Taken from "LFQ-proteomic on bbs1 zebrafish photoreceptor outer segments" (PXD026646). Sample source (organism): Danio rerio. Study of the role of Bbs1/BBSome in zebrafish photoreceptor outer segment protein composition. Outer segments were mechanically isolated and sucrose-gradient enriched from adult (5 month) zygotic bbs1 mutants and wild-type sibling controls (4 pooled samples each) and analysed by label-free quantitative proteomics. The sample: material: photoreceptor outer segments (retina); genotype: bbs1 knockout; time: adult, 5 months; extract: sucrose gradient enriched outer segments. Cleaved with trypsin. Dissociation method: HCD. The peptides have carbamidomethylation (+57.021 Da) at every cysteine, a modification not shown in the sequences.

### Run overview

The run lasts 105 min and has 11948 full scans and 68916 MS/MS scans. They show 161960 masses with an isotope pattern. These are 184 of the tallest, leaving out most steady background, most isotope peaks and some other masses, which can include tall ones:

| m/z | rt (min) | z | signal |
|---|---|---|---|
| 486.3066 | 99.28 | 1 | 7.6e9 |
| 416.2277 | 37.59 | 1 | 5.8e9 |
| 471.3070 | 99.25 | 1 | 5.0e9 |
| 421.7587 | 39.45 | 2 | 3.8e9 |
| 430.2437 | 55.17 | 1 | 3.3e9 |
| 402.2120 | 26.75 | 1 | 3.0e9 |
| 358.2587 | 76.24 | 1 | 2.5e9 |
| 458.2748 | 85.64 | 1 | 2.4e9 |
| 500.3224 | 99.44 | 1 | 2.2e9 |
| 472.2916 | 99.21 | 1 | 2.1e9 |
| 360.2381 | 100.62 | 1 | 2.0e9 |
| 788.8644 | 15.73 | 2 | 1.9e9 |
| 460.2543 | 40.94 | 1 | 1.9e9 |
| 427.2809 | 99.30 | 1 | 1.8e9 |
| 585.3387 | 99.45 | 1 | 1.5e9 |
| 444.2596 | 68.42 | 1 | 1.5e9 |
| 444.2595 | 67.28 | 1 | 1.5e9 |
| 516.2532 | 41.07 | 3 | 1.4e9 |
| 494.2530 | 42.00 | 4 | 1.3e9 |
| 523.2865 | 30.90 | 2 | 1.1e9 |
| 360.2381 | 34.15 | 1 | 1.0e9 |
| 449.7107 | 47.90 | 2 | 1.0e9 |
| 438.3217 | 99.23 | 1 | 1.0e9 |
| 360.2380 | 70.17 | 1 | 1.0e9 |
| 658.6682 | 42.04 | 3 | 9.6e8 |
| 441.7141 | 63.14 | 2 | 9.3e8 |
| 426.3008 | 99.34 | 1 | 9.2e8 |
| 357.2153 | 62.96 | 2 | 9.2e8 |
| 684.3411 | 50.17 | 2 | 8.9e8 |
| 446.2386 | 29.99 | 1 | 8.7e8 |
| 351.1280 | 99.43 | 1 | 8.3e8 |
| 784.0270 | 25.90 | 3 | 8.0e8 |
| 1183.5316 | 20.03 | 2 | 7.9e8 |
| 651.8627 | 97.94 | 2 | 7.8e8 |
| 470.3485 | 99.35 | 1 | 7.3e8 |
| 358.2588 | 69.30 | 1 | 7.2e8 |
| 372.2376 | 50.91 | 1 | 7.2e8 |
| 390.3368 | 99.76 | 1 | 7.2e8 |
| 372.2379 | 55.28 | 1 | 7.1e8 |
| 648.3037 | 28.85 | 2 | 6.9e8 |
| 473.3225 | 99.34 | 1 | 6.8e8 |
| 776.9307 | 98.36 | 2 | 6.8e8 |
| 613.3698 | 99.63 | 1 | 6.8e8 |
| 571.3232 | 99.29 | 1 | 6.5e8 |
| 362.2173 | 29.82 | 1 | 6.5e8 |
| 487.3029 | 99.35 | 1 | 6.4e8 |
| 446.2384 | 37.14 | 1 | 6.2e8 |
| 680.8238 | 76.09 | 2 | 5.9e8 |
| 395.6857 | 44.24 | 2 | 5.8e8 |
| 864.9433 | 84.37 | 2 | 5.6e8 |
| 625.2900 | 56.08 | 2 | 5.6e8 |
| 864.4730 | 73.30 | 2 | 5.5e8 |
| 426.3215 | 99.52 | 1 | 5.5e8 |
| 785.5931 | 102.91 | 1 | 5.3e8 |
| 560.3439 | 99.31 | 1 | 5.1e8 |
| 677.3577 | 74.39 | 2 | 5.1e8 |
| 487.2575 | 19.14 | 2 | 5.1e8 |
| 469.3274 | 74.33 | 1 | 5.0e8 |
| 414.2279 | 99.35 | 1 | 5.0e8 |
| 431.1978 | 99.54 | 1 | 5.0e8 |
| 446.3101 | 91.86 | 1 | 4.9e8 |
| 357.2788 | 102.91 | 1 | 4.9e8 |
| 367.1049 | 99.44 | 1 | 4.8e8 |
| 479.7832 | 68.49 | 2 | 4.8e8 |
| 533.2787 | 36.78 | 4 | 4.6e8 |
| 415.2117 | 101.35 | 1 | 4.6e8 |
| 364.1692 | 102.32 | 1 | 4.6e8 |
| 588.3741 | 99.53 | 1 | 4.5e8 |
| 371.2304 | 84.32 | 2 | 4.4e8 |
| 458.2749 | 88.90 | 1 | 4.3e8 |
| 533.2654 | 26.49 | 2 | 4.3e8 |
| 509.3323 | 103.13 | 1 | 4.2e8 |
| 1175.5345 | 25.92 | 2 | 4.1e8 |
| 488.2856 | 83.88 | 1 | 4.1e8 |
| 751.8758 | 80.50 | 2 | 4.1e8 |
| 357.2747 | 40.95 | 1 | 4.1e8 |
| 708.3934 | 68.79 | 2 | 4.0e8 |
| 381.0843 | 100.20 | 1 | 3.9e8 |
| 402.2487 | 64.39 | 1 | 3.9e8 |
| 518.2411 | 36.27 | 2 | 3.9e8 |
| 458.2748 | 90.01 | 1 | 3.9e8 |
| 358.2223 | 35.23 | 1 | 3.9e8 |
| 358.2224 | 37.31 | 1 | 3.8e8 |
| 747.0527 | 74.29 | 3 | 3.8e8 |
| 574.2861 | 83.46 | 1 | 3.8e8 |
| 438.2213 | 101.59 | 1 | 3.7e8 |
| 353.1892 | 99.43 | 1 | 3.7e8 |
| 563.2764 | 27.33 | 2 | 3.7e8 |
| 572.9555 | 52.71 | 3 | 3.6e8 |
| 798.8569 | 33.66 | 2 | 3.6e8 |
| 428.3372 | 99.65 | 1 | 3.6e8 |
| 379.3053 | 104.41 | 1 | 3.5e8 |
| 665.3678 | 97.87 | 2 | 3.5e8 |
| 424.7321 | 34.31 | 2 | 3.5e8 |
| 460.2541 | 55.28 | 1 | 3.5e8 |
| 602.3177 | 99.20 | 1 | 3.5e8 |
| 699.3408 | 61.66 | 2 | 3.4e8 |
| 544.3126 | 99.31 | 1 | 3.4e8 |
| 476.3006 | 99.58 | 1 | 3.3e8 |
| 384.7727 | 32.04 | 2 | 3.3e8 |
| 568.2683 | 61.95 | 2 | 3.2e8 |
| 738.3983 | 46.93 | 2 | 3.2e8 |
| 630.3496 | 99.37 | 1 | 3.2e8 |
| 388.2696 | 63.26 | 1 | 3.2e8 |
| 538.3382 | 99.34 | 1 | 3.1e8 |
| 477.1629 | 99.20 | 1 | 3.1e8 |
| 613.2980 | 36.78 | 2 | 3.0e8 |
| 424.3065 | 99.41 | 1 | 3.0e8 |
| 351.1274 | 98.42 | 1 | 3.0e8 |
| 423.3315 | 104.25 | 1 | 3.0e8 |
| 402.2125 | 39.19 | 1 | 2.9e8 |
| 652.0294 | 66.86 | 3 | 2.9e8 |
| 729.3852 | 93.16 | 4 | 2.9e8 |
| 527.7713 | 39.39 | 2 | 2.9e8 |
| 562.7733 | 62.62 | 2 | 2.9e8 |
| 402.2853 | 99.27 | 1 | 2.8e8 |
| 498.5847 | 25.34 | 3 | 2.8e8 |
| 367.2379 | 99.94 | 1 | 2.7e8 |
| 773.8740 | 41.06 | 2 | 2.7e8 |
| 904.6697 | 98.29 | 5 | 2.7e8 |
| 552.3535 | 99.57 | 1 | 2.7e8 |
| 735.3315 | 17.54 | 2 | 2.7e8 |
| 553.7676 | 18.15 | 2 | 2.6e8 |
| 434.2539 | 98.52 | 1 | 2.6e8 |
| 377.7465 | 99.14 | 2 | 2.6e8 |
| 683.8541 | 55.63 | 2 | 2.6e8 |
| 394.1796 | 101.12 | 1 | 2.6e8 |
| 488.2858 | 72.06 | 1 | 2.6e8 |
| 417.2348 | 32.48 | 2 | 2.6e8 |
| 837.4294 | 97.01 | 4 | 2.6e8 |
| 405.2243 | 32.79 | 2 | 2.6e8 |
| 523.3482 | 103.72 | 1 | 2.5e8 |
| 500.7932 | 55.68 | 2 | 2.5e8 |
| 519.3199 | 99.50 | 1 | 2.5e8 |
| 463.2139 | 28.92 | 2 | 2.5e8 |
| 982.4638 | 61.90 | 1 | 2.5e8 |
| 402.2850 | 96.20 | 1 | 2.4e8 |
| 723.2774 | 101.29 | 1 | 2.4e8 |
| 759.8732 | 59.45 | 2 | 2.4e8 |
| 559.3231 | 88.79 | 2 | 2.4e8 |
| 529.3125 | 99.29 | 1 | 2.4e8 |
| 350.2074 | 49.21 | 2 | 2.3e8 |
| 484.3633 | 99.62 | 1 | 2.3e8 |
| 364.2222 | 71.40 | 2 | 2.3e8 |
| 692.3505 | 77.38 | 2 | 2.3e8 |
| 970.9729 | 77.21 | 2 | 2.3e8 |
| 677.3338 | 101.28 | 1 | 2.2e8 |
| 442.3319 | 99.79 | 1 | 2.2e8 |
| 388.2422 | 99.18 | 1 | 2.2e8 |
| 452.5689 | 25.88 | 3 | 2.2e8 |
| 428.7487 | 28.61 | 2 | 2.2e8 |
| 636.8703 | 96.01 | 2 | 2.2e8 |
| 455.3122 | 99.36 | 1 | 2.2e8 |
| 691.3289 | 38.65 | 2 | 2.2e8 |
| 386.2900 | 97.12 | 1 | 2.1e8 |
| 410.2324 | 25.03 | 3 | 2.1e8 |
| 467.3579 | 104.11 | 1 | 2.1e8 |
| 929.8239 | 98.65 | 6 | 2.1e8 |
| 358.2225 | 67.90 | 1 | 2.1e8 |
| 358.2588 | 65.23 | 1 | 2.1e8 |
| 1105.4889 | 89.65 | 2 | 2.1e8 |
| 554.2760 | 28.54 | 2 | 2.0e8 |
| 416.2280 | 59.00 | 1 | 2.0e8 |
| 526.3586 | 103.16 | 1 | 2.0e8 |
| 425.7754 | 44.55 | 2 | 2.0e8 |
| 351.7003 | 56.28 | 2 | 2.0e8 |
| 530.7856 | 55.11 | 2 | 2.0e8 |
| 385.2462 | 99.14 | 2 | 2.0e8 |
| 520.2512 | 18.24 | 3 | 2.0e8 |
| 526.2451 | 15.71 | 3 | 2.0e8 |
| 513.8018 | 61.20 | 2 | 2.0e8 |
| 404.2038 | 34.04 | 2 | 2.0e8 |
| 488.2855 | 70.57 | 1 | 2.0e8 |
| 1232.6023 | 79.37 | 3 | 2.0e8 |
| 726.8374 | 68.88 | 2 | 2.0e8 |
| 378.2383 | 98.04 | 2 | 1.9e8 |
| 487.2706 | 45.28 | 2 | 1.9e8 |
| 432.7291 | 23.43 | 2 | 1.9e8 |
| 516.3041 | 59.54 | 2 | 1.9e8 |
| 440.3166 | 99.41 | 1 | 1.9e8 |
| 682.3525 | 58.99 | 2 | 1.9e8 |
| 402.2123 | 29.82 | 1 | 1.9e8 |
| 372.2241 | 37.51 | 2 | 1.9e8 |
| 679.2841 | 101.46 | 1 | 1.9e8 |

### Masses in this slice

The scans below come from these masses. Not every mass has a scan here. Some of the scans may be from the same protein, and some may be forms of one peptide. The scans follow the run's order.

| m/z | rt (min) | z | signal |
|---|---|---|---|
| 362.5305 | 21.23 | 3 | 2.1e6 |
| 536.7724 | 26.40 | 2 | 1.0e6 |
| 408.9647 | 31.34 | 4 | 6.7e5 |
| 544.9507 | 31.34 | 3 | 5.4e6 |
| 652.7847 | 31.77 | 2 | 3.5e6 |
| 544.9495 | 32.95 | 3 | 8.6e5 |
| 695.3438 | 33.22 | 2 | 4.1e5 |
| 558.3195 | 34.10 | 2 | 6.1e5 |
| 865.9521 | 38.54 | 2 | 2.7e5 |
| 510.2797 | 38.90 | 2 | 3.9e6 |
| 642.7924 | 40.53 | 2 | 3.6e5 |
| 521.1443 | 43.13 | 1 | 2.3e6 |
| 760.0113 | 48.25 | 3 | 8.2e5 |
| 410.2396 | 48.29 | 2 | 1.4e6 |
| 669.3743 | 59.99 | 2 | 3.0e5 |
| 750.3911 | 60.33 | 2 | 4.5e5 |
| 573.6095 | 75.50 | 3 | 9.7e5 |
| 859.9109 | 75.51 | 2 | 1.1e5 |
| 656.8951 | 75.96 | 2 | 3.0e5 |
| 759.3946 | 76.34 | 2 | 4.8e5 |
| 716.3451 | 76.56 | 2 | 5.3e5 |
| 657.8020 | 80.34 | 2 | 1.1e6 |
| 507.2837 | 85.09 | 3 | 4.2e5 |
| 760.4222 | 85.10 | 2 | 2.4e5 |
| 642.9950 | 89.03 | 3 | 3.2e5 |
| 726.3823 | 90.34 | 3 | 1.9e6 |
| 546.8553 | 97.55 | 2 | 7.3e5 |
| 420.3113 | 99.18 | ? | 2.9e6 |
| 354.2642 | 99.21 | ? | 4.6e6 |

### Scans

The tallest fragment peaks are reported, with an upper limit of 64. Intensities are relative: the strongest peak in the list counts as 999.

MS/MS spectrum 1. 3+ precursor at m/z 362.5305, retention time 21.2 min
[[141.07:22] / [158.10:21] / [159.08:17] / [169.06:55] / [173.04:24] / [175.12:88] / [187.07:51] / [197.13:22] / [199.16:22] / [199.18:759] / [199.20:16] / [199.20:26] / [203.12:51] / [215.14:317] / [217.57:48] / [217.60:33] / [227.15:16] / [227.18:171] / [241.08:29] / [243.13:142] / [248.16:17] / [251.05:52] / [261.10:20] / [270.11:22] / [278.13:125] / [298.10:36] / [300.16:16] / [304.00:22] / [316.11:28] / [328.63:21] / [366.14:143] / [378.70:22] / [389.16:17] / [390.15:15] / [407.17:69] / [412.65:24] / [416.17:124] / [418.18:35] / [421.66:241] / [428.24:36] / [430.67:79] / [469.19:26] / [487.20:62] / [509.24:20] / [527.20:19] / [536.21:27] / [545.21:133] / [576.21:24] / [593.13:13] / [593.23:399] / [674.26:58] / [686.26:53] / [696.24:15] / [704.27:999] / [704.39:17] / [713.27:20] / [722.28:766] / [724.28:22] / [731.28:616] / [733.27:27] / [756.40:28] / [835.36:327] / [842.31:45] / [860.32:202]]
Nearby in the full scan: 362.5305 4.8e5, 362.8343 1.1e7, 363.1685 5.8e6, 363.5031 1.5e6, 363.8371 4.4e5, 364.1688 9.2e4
Marked peaks: none
ID: none found

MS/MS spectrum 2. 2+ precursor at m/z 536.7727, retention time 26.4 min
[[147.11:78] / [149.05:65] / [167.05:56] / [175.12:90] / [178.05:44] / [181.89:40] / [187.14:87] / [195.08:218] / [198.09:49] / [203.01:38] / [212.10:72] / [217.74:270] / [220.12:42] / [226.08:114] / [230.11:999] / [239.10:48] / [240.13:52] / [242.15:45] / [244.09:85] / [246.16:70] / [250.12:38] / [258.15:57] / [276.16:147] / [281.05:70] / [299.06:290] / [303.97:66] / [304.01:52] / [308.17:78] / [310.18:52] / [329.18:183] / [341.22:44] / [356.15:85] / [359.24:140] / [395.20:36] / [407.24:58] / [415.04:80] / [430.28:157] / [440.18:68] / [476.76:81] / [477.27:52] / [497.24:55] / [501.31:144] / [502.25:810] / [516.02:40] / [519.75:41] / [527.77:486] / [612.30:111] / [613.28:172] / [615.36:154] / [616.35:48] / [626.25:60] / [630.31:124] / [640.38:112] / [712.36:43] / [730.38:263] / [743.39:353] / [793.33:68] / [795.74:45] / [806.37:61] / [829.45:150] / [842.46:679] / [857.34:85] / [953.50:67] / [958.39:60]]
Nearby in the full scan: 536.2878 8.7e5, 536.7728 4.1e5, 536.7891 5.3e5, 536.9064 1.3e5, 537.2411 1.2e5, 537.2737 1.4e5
Marked peaks: y1 +R 175.12; y2 +A 246.16; y3 +L 359.24; y4 +A 430.28; y5 +A 501.31; y6 +N 615.36; y7 +D 730.38; y8 +V 829.45; b2 +QD 244.09; b2-H2O 226.08; b4-H2O 440.18; b6-NH3 626.25; precursor-H2O++ 527.77
ID: QDVDNAALAR, probability 99%
From: Vimentin like (viml, Q6PBS2)

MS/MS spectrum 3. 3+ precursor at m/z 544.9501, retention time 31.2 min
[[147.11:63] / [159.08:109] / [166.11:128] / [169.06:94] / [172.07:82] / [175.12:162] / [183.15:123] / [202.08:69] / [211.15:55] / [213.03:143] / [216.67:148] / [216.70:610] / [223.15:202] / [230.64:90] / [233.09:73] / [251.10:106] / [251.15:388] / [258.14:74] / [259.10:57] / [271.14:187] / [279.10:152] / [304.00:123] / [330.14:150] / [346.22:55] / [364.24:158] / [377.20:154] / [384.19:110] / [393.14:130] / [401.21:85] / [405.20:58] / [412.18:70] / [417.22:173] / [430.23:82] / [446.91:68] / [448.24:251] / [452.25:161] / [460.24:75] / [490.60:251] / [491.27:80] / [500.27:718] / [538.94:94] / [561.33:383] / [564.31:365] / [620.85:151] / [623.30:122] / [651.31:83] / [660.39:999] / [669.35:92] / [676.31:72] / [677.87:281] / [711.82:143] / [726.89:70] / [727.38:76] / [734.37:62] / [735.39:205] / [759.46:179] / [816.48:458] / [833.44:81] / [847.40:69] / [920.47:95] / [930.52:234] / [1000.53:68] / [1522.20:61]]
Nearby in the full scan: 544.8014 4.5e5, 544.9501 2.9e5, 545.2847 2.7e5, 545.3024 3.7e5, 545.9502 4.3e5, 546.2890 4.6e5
Marked peaks: y1 +R 175.12; y2++ +R 166.11; y3++ +E 230.64; y8++ 500.27; y9++ +K 564.31; y10++ +L 620.85; y11++ +N 677.87; y11+++ 452.25; y12++ +D 735.39; y12+++ 490.60; b2 +YD 279.10; b3 +N 393.14; a2 251.10; precursor-H2O+++ 538.94
ID: YDNLKPIAEEERR, probability 99%
From: ATP synthase F(0) complex subunit e, mitochondrial (atp5meb, Q08C42)
Likely interfering peptide: ASNGVVLATEK [z=2] - y1 147.11; b2 159.08; b4 330.14; y3 377.20; y4 448.24; y5 561.33; y6 660.39; y7 759.46; y8 816.48; y9 930.52

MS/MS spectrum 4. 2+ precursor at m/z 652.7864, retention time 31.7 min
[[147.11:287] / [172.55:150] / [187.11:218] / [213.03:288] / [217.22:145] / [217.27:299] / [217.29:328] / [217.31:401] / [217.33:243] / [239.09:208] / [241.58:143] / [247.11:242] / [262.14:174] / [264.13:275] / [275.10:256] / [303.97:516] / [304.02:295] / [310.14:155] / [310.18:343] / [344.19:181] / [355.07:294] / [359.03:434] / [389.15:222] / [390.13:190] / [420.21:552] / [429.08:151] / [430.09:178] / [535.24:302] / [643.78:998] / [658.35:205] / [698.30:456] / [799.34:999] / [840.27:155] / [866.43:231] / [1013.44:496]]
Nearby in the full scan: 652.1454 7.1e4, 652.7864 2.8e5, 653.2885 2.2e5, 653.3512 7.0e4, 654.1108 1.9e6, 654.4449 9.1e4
Marked peaks: y1 +K 147.11; y2 +D 262.14; y4 +TG 420.21; y5 +D 535.24; y6 +Y 698.30; y7 +T 799.34; y9 +DV 1013.44; b2-NH3 275.10; b3-H2O 389.15; b3-NH3 390.13; a2 264.13; precursor-H2O++ 643.78
ID: QYDVTYDTGDK, probability 99%
From: Glutamate decarboxylase 1b isoform X2 (gad1b, A0AC58JQI4)

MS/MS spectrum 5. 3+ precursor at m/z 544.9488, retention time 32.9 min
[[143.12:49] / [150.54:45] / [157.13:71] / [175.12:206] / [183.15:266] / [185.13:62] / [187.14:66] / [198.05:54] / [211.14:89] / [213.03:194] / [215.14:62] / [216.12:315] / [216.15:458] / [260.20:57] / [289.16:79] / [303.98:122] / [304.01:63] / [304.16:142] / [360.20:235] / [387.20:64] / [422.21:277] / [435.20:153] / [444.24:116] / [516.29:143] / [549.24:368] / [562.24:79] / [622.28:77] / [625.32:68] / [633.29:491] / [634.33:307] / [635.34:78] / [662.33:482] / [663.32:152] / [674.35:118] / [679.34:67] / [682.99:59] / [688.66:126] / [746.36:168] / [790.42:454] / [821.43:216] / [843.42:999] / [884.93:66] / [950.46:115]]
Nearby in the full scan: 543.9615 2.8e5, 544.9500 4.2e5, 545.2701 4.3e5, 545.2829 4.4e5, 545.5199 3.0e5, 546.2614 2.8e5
Marked peaks: y1 +R 175.12; y2 +E 304.16; y4 +EE 562.24; y5 +A 633.29; y6 +I 746.36; y7 +P 843.42; y7++ 422.21; b3 +RYD 435.20; b4 +N 549.24; b5 +L 662.33; b6 +K 790.42; b7++ +P 444.24; b6-NH3++ 387.20; int(IA-CO) 157.13; int(PI-CO) 183.15; int(IA) 185.13; int(PI) 211.14
ID: RYDNLKPIAEEER, probability 99%
From: ATP synthase F(0) complex subunit e, mitochondrial (atp5meb, Q08C42)

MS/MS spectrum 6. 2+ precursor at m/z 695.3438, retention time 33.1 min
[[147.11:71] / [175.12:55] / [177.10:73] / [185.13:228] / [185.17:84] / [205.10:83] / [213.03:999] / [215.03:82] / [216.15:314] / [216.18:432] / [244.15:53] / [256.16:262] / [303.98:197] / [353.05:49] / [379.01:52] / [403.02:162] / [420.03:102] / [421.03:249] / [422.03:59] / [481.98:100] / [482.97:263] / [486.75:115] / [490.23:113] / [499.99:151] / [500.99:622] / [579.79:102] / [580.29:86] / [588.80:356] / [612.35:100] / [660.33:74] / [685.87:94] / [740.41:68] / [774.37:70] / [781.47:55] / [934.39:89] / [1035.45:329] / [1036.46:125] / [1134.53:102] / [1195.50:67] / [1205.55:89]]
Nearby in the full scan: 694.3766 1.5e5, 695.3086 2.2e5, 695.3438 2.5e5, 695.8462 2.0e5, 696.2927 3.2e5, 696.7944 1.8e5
Marked peaks: y1 +K 147.11; y4 +DNN 490.23; y6 +GI 660.33; y7 +N 774.37; y8 +C 934.39; y9 +T 1035.45; y10 +V 1134.53; y11 +A 1205.55; b2 +LA 185.13; b3 +A 256.16
ID: LAAVTCNGIDNNK, probability 99%
From: Septin-7 (septin7b, Q4V8R9)

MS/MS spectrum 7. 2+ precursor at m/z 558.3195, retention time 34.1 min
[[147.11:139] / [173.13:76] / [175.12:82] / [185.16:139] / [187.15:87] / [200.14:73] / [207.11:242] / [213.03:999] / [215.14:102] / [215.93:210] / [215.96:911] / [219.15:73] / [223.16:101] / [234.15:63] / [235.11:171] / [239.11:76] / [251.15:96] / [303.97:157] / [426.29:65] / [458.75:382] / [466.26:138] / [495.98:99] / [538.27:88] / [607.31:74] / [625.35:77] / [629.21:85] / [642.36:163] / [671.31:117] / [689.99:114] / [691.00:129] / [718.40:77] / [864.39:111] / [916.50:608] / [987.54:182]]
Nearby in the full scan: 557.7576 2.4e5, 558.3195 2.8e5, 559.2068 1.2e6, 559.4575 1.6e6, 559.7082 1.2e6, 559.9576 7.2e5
Marked peaks: y1 +K 147.11; y2 +S 234.15; y6 718.40; y8 +PT 916.50; y8++ 458.75; y9 +A 987.54; b2 +KA 200.14
ID: KAPTIEELSK, probability 99%
From: Large ribosomal subunit protein mL42 (mrpl42, F1Q839)

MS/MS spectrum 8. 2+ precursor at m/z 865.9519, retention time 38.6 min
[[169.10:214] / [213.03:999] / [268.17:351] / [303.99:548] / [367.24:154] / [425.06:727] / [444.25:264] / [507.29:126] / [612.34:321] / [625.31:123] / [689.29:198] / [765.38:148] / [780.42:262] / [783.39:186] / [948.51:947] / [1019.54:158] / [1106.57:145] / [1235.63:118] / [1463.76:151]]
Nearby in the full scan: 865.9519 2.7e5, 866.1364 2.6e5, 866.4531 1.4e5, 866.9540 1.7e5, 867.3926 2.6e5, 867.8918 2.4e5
Marked peaks: y4 444.25; y6 +PA 612.34; y8 +PA 780.42; y10 +PA 948.51; y11 +A 1019.54; y12 +S 1106.57; y13 +E 1235.63; y15 +VE 1463.76; b2 +PA 169.10; b3 +V 268.17; b4 +V 367.24; b6 +EE 625.31; b8 +SA 783.39; b8-H2O 765.38
ID: PAVVEESAPAPAPAPAEK, probability 99%
From: H1 histone family, member X (h1-10, Q802U8)

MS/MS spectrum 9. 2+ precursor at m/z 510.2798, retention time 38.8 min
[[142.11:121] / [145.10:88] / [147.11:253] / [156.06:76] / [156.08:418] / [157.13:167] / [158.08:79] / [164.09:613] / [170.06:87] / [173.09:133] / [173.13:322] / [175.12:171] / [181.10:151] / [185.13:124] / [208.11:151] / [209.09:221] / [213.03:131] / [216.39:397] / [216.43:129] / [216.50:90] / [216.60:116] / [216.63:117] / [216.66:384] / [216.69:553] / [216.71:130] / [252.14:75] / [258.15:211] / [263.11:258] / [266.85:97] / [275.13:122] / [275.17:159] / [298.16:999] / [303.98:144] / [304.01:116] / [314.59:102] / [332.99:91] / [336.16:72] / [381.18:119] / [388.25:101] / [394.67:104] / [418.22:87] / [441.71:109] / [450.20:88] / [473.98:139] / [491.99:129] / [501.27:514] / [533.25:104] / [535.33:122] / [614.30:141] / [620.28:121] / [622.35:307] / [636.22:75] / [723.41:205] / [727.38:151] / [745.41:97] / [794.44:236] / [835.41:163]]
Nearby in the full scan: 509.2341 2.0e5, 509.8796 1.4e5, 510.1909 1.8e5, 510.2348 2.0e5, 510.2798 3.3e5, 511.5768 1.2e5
Marked peaks: y1 +K 147.11; y2 +Q 275.17; y3 +L 388.25; y4 +F 535.33; y5 +S 622.35; y6 +T 723.41; y7 +A 794.44; y2-NH3 258.15; b2-H2O 208.11; b2-NH3 209.09; b4-NH3 381.18; b6-H2O 614.30; b7-H2O 727.38; precursor-H2O++ 501.27
ID: QPATSFLQK, probability 99%
From: Glutamate decarboxylase 1b isoform X2 (gad1b, A0AC58JQI4)

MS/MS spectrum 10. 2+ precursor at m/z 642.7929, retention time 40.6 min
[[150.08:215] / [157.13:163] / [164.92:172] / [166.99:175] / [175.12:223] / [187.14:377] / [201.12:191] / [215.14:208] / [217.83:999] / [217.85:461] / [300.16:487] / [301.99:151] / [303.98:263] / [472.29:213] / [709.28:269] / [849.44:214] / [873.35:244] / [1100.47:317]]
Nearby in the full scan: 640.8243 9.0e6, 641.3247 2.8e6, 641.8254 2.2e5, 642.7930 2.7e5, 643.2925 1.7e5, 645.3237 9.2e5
Marked peaks: y1 +R 175.12; y5 709.28; y8 +DLY 1100.47; b3 +IAD 300.16; a2 157.13
ID: IADLYEEEM(ox)R, probability 90%
From: Vimentin like (viml, Q6PBS2)

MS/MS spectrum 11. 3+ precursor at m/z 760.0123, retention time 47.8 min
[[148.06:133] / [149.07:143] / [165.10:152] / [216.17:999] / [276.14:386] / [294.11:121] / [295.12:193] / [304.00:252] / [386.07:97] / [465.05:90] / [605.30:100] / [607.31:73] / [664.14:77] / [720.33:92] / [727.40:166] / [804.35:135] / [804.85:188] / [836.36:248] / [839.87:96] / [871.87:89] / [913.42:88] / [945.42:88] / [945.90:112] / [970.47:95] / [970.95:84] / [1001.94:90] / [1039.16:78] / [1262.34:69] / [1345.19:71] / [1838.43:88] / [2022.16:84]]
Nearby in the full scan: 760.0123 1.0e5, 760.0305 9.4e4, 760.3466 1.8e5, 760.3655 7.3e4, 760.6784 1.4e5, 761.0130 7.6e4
Marked peaks: none
ID: unknown

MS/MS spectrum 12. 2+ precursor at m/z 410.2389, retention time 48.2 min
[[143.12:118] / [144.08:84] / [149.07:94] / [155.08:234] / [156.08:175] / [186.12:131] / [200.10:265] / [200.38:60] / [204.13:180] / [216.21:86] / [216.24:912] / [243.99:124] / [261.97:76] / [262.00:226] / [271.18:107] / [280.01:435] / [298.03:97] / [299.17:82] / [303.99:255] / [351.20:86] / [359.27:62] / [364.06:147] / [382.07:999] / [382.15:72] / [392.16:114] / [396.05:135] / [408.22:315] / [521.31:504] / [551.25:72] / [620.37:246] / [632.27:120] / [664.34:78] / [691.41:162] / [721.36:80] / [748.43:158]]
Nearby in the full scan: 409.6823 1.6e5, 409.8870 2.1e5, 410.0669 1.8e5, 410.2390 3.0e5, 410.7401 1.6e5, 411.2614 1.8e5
Marked peaks: y2 +GK 204.13; y3 +F 351.20; y4 +G 408.22; y5 +L 521.31; y6 +V 620.37; y7 +A 691.41; y8 +G 748.43; b3 +AGA 200.10; b4 +V 299.17; y2-H2O 186.12; a4 271.18
ID: AGAVLGFGK, probability 99%
From: Glutamate decarboxylase 1b isoform X2 (gad1b, A0AC58JQI4)

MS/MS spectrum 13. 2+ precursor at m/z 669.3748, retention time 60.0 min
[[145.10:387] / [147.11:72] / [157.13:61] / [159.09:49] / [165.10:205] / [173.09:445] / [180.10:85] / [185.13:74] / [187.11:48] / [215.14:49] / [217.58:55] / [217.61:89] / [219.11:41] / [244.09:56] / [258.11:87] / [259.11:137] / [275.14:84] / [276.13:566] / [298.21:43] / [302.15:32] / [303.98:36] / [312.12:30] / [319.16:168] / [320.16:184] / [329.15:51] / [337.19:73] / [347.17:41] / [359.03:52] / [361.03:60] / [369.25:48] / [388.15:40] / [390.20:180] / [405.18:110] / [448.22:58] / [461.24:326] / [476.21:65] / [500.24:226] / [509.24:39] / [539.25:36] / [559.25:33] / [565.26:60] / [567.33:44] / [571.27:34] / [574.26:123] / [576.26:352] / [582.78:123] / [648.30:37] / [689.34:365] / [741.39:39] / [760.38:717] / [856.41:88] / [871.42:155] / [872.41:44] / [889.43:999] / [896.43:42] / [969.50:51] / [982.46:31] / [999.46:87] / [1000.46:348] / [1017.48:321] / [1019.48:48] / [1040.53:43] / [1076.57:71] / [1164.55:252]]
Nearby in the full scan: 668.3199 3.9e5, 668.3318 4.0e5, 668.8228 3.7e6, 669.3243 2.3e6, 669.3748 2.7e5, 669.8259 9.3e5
Marked peaks: y5 567.33; y7 +SS 741.39; y8 +D 856.41; y9 +I 969.50; y10 +A 1040.53; b2 +AI 185.13; b3 +L 298.21; b4 +A 369.25; a2 157.13
ID: AILAIDSSPTPPR, probability 90%
From: XK-related protein (xkr4, Q5GH42)

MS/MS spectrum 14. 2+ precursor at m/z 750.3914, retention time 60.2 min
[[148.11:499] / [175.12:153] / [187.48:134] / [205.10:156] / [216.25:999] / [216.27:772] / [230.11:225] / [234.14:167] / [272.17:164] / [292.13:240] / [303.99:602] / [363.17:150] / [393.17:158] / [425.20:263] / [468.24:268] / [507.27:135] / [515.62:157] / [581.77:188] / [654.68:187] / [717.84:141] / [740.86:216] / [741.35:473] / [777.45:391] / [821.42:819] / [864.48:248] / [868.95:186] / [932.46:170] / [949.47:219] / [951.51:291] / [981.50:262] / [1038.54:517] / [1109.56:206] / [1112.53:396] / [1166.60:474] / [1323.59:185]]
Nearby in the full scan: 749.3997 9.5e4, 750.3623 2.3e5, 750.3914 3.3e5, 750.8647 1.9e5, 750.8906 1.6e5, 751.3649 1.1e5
Marked peaks: y2 +SK 234.14; y4 +YA 468.24; y7 +PVI 777.45; y8 +S 864.48; y9 +S 951.51; y10 +S 1038.54; y12 +GA 1166.60; int(SFG) 292.13
ID: VSFGASSSPVIYASK, probability 99%
From: Vimentin like (viml, Q6PBS2)

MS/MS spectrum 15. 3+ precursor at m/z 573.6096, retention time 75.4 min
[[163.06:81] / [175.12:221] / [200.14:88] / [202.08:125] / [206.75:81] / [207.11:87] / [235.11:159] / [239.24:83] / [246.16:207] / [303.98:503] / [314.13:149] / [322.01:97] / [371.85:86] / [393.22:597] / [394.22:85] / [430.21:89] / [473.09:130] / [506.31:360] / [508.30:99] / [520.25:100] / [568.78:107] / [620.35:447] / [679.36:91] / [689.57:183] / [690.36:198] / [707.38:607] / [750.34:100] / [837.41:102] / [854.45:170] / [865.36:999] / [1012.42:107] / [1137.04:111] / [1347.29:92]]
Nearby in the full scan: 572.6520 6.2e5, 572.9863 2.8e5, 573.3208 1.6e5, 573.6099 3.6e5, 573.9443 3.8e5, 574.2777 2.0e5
Marked peaks: y1 +R 175.12; y2 +A 246.16; y3 +F 393.22; y4 +L 506.31; y5 +N 620.35; y6 +S 707.38; y7 +F 854.45; b4 520.25; b6 +ET 750.34; b7 +D 865.36; b8 +F 1012.42; y6-NH3 690.36; y7-NH3 837.41; int(SN) 202.08; int(FS-CO) 207.11; int(FS) 235.11
ID: FTRDETDFSNLFAR, probability 99%
From: Glutamate decarboxylase 1b isoform X2 (gad1b, A0AC58JQI4)

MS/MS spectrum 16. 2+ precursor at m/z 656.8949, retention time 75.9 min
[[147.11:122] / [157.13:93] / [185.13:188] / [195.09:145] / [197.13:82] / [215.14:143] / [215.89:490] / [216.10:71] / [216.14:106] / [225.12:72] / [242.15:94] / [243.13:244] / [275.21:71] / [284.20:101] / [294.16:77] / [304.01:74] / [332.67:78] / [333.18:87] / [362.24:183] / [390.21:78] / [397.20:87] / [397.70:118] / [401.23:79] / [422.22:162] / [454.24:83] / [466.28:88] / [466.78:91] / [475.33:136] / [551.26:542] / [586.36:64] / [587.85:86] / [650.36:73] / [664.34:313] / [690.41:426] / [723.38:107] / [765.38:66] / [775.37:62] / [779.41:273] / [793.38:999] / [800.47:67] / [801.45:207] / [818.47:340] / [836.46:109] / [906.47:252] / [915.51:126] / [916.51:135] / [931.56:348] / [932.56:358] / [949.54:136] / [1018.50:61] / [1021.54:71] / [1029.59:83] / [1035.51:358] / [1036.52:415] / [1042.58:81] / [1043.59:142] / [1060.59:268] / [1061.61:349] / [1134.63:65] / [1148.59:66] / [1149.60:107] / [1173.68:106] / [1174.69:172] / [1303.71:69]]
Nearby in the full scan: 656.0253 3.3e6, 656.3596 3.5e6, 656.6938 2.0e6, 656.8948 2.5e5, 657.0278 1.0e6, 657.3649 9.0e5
Marked peaks: y1 +K 147.11; y8 916.51; y9 +L 1029.59; b2 +AL 185.13; b3 +V 284.20; a2 157.13
ID: ALVLNDTLVQVK, probability 90%
From: H1 histone family, member X (h1-10, Q802U8)
Likely interfering peptide: HGVQELEIELQSQLSKK [z=3] - b2 195.09; y2 275.21; b3 294.16; y3 362.24; b4 422.22; y4 475.33; b5 551.26; b6 664.34; y6 690.41; b7 793.38; y7 818.47; b8 906.47; y8 931.56; b9 1035.51; y9 1060.59; b10 1148.59; y10 1173.68

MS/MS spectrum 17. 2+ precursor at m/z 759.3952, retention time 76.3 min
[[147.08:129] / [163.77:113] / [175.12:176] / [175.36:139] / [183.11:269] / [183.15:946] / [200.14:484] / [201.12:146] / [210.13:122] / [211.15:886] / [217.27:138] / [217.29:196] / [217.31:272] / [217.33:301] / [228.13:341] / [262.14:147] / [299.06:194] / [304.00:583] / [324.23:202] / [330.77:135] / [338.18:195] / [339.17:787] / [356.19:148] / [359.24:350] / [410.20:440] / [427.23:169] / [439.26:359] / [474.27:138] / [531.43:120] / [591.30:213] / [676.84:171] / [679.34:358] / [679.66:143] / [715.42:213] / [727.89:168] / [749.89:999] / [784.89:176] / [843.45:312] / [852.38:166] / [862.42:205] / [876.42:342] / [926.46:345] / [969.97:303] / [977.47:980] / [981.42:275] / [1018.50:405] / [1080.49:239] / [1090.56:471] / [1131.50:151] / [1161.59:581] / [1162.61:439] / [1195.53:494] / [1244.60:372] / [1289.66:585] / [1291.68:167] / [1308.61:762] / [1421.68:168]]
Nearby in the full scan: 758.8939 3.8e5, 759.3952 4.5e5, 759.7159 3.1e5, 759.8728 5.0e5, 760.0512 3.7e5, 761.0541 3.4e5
Marked peaks: y1 +R 175.12; y3 +AL 359.24; y4 +D 474.27; y7 +CEL 876.42; y8 +T 977.47; y9 +I 1090.56; y10 +A 1161.59; y11 +Q 1289.66; b2 +QV 228.13; b3 +Q 356.19; b4 +A 427.23; b2-H2O 210.13; b3-H2O 338.18; b3-NH3 339.17; b4-NH3 410.20; a2 200.14; precursor-H2O++ 749.89
ID: QVQAITCELDALR via the M+1 peak, probability 99%
From: Vimentin like (viml, Q6PBS2)

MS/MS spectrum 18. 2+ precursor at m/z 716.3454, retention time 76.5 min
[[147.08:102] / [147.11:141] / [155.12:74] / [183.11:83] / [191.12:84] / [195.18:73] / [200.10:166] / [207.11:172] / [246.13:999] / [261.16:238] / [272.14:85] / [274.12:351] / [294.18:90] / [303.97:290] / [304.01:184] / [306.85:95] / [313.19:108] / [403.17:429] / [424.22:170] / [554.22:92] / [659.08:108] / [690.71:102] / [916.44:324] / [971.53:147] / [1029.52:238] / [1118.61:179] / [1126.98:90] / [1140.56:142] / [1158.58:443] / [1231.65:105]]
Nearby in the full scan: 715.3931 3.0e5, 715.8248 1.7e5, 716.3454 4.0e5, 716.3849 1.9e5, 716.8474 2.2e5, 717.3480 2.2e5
Marked peaks: y1 +K 147.11; y2 +N 261.16; y3 +Y 424.22; y7 916.44; y8 +L 1029.52; y9 +E 1158.58; b2 +CL 274.12; b3 +E 403.17; y9-H2O 1140.56; a2 246.13
ID: CLELSEYLYNK, probability 99%
From: Glutamate decarboxylase 1b isoform X2 (gad1b, A0AC58JQI4)

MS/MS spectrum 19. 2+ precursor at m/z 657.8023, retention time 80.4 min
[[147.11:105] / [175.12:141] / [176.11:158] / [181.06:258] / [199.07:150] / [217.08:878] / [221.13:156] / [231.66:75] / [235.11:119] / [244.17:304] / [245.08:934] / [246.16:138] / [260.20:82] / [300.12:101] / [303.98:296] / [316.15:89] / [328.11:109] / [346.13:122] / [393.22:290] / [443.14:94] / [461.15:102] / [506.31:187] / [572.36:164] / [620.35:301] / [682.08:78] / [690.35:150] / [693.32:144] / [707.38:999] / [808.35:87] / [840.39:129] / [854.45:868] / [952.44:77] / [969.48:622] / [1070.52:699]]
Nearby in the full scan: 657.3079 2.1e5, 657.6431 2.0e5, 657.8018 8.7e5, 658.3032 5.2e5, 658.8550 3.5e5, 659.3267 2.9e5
Against scan 15, this peptide measures about 404.22 Da lighter. Shared peaks include scan 15's y1, y2, y3, y4, y5, y6 and y7. Shifted by that mass: that scan's b6 to 346.13 (b3 here), b7 to 461.15 (b4 here).
Marked peaks: y1 +R 175.12; y2 +A 246.16; y3 +F 393.22; y4 +L 506.31; y5 +N 620.35; y6 +S 707.38; y7 +F 854.45; y8 +D 969.48; y9 +T 1070.52; b2 +DE 245.08; b3 +T 346.13; b4 +D 461.15; y6-NH3 690.35; b3-H2O 328.11; b4-H2O 443.14; a2 217.08; int(FS) 235.11
ID: DETDFSNLFAR, probability 99%
From: Glutamate decarboxylase 1b isoform X2 (gad1b, A0AC58JQI4)

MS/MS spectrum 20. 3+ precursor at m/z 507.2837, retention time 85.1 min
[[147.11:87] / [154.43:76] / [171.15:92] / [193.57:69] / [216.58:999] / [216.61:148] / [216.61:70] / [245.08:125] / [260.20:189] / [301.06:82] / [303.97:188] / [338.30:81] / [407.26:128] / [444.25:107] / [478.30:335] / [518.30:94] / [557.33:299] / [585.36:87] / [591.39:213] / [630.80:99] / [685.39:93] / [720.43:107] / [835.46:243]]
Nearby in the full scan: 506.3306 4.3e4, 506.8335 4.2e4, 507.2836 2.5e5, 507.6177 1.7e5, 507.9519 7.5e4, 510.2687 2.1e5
Marked peaks: y1 +K 147.11; y2 +L 260.20; y3 +F 407.26; y4 +A 478.30; y5 +L 591.39; y6 +E 720.43; y7 +D 835.46; b4 444.25; b5 +L 557.33; b6 +Q 685.39; int(DE) 245.08
ID: KVESLQDELAFLK, probability 99%
From: Vimentin like (viml, Q6PBS2)

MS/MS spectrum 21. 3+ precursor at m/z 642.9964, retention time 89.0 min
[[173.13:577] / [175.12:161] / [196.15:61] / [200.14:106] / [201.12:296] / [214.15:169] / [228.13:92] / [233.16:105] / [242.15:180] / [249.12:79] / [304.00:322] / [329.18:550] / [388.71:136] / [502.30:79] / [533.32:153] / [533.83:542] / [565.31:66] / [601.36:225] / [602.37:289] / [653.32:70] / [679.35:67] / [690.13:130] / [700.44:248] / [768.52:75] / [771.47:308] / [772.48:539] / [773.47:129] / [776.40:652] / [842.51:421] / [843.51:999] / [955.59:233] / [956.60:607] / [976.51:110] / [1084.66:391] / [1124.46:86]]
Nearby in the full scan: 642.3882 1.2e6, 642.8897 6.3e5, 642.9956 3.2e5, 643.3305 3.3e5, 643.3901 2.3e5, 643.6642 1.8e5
Marked peaks: y1 +R 175.12; y4 +QVY 565.31; y5 +N 679.35; y6 +P 776.40; y6++ 388.71; y8 +SL 976.51; b2 +NL 228.13; a2 200.14; a3 329.18
ID: NLEGYVGFASLPNQVYR, probability 90%
From: Septin-7 (septin7b, Q4V8R9)

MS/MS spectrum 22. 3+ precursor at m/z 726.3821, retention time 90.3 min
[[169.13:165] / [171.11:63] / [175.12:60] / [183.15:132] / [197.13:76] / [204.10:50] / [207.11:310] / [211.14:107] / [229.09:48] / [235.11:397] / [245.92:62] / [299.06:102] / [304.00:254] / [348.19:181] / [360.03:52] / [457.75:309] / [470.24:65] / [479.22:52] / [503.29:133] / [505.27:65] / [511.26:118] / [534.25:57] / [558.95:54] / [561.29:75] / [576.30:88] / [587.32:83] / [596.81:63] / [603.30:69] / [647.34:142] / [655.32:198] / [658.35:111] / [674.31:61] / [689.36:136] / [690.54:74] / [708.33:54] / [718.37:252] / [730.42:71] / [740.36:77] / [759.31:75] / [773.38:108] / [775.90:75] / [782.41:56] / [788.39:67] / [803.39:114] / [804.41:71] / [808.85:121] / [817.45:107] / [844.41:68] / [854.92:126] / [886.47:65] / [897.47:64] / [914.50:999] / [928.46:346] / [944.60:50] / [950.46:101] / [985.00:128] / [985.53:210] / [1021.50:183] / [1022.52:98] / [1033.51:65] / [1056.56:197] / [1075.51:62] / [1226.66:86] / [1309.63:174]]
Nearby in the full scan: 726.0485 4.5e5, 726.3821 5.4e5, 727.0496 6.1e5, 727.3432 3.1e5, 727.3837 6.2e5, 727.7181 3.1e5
Marked peaks: y4 505.27; y5 +A 576.30; y6 +A 647.34; y7 +A 718.37; y8 +V 817.45; y9 +P 914.50; y9++ 457.75; y10 +A 985.53; y11 +A 1056.56; y13 +AV 1226.66; b2 +AY 235.11; b3 +L 348.19; b5 +AD 534.25; b8 +PTA 803.39; b9 +F 950.46; b10 +A 1021.50; y9-NH3 897.47; a2 207.11; int(PV-CO) 169.13; int(AV) 171.11; int(PV) 197.13; int(PTAFAV) 587.32
ID: AYLADPTAFAVAAPVAAATEQK via the M+1 peak, probability 99%
From: Large ribosomal subunit protein uL10 (rplp0, Q9PV90)

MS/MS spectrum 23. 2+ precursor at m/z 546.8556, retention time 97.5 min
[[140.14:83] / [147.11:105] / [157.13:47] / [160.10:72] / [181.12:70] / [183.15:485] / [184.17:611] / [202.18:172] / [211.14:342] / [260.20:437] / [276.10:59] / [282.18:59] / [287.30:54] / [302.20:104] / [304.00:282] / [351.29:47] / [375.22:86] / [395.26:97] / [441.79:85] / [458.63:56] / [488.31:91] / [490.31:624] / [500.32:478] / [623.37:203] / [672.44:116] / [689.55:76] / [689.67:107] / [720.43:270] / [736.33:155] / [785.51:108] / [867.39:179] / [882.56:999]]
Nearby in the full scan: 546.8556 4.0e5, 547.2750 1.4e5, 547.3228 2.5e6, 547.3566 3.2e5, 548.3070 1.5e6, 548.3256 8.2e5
Marked peaks: y1 +K 147.11; y2 +L 260.20; y3 +D 375.22; y4 +I 488.31; y6 +AL 672.44; y7 +L 785.51; y8 +P 882.56; y8++ 441.79; y9++ +P 490.31; b2 +LP 211.14; a2 183.15; int(PLA) 282.18
ID: LPPLALIDLK, probability 99%
From: CXADR-like membrane protein (clmpa, A0A2R8Q356)

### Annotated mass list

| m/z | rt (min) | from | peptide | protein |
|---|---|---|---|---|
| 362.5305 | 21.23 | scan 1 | unknown | - |
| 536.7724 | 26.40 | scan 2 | QDVDNAALAR | viml |
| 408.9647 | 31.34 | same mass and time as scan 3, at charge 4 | YDNLKPIAEEERR | atp5meb |
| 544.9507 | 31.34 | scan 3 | YDNLKPIAEEERR | atp5meb |
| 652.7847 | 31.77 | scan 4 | QYDVTYDTGDK | gad1b |
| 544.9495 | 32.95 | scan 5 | RYDNLKPIAEEER | atp5meb |
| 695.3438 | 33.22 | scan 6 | LAAVTCNGIDNNK | septin7b |
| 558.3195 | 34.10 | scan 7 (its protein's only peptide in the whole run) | KAPTIEELSK | mrpl42 (rests on one peptide) |
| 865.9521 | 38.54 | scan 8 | PAVVEESAPAPAPAPAEK | h1-10 |
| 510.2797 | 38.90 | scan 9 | QPATSFLQK | gad1b |
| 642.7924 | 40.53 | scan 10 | IADLYEEEM(ox)R | viml |
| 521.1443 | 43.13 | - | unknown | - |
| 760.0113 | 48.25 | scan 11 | unknown | - |
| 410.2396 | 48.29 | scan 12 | AGAVLGFGK | gad1b |
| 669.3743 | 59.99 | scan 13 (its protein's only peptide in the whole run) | AILAIDSSPTPPR | xkr4 (rests on one peptide) |
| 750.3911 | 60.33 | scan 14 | VSFGASSSPVIYASK | viml |
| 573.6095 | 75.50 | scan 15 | FTRDETDFSNLFAR | gad1b |
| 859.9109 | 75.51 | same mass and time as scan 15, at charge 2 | FTRDETDFSNLFAR | gad1b |
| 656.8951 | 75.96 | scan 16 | ALVLNDTLVQVK | h1-10 |
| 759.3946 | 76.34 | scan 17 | QVQAITCELDALR via the M+1 peak | viml |
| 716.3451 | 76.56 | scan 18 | CLELSEYLYNK | gad1b |
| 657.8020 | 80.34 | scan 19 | DETDFSNLFAR | gad1b |
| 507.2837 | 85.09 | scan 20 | KVESLQDELAFLK | viml |
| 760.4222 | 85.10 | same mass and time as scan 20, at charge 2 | KVESLQDELAFLK | viml |
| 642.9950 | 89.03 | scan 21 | NLEGYVGFASLPNQVYR | septin7b |
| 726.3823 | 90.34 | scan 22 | AYLADPTAFAVAAPVAAATEQK via the M+1 peak | rplp0 |
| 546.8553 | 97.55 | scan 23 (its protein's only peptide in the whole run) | LPPLALIDLK | clmpa (rests on one peptide) |
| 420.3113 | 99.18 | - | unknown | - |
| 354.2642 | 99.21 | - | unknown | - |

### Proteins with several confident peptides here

- Scans 2, 10, 14, 17 and 20: 5 peptides of Vimentin like (viml, Q6PBS2). These scans cover residues 33-47, 127-136, 189-198, 204-216 and 303-315 of its 447 residues.
- Scans 3 and 5: 2 peptides of ATP synthase F(0) complex subunit e, mitochondrial (atp5meb, Q08C42). These scans cover residues 29-42 of its 71 residues.
- Scans 4, 9, 12, 15, 18 and 19: 6 peptides of Glutamate decarboxylase 1b isoform X2 (gad1b, A0AC58JQI4). These scans cover residues 22-30, 60-73, 269-277, 413-423 and 455-465 of its 566 residues.
- Scans 6 and 21: 2 peptides of Septin-7 (septin7b, Q4V8R9). These scans cover residues 20-36 and 308-320 of its 429 residues.
- Scans 8 and 16: 2 peptides of H1 histone family, member X (h1-10, Q802U8). These scans cover residues 2-19 and 90-101 of its 192 residues.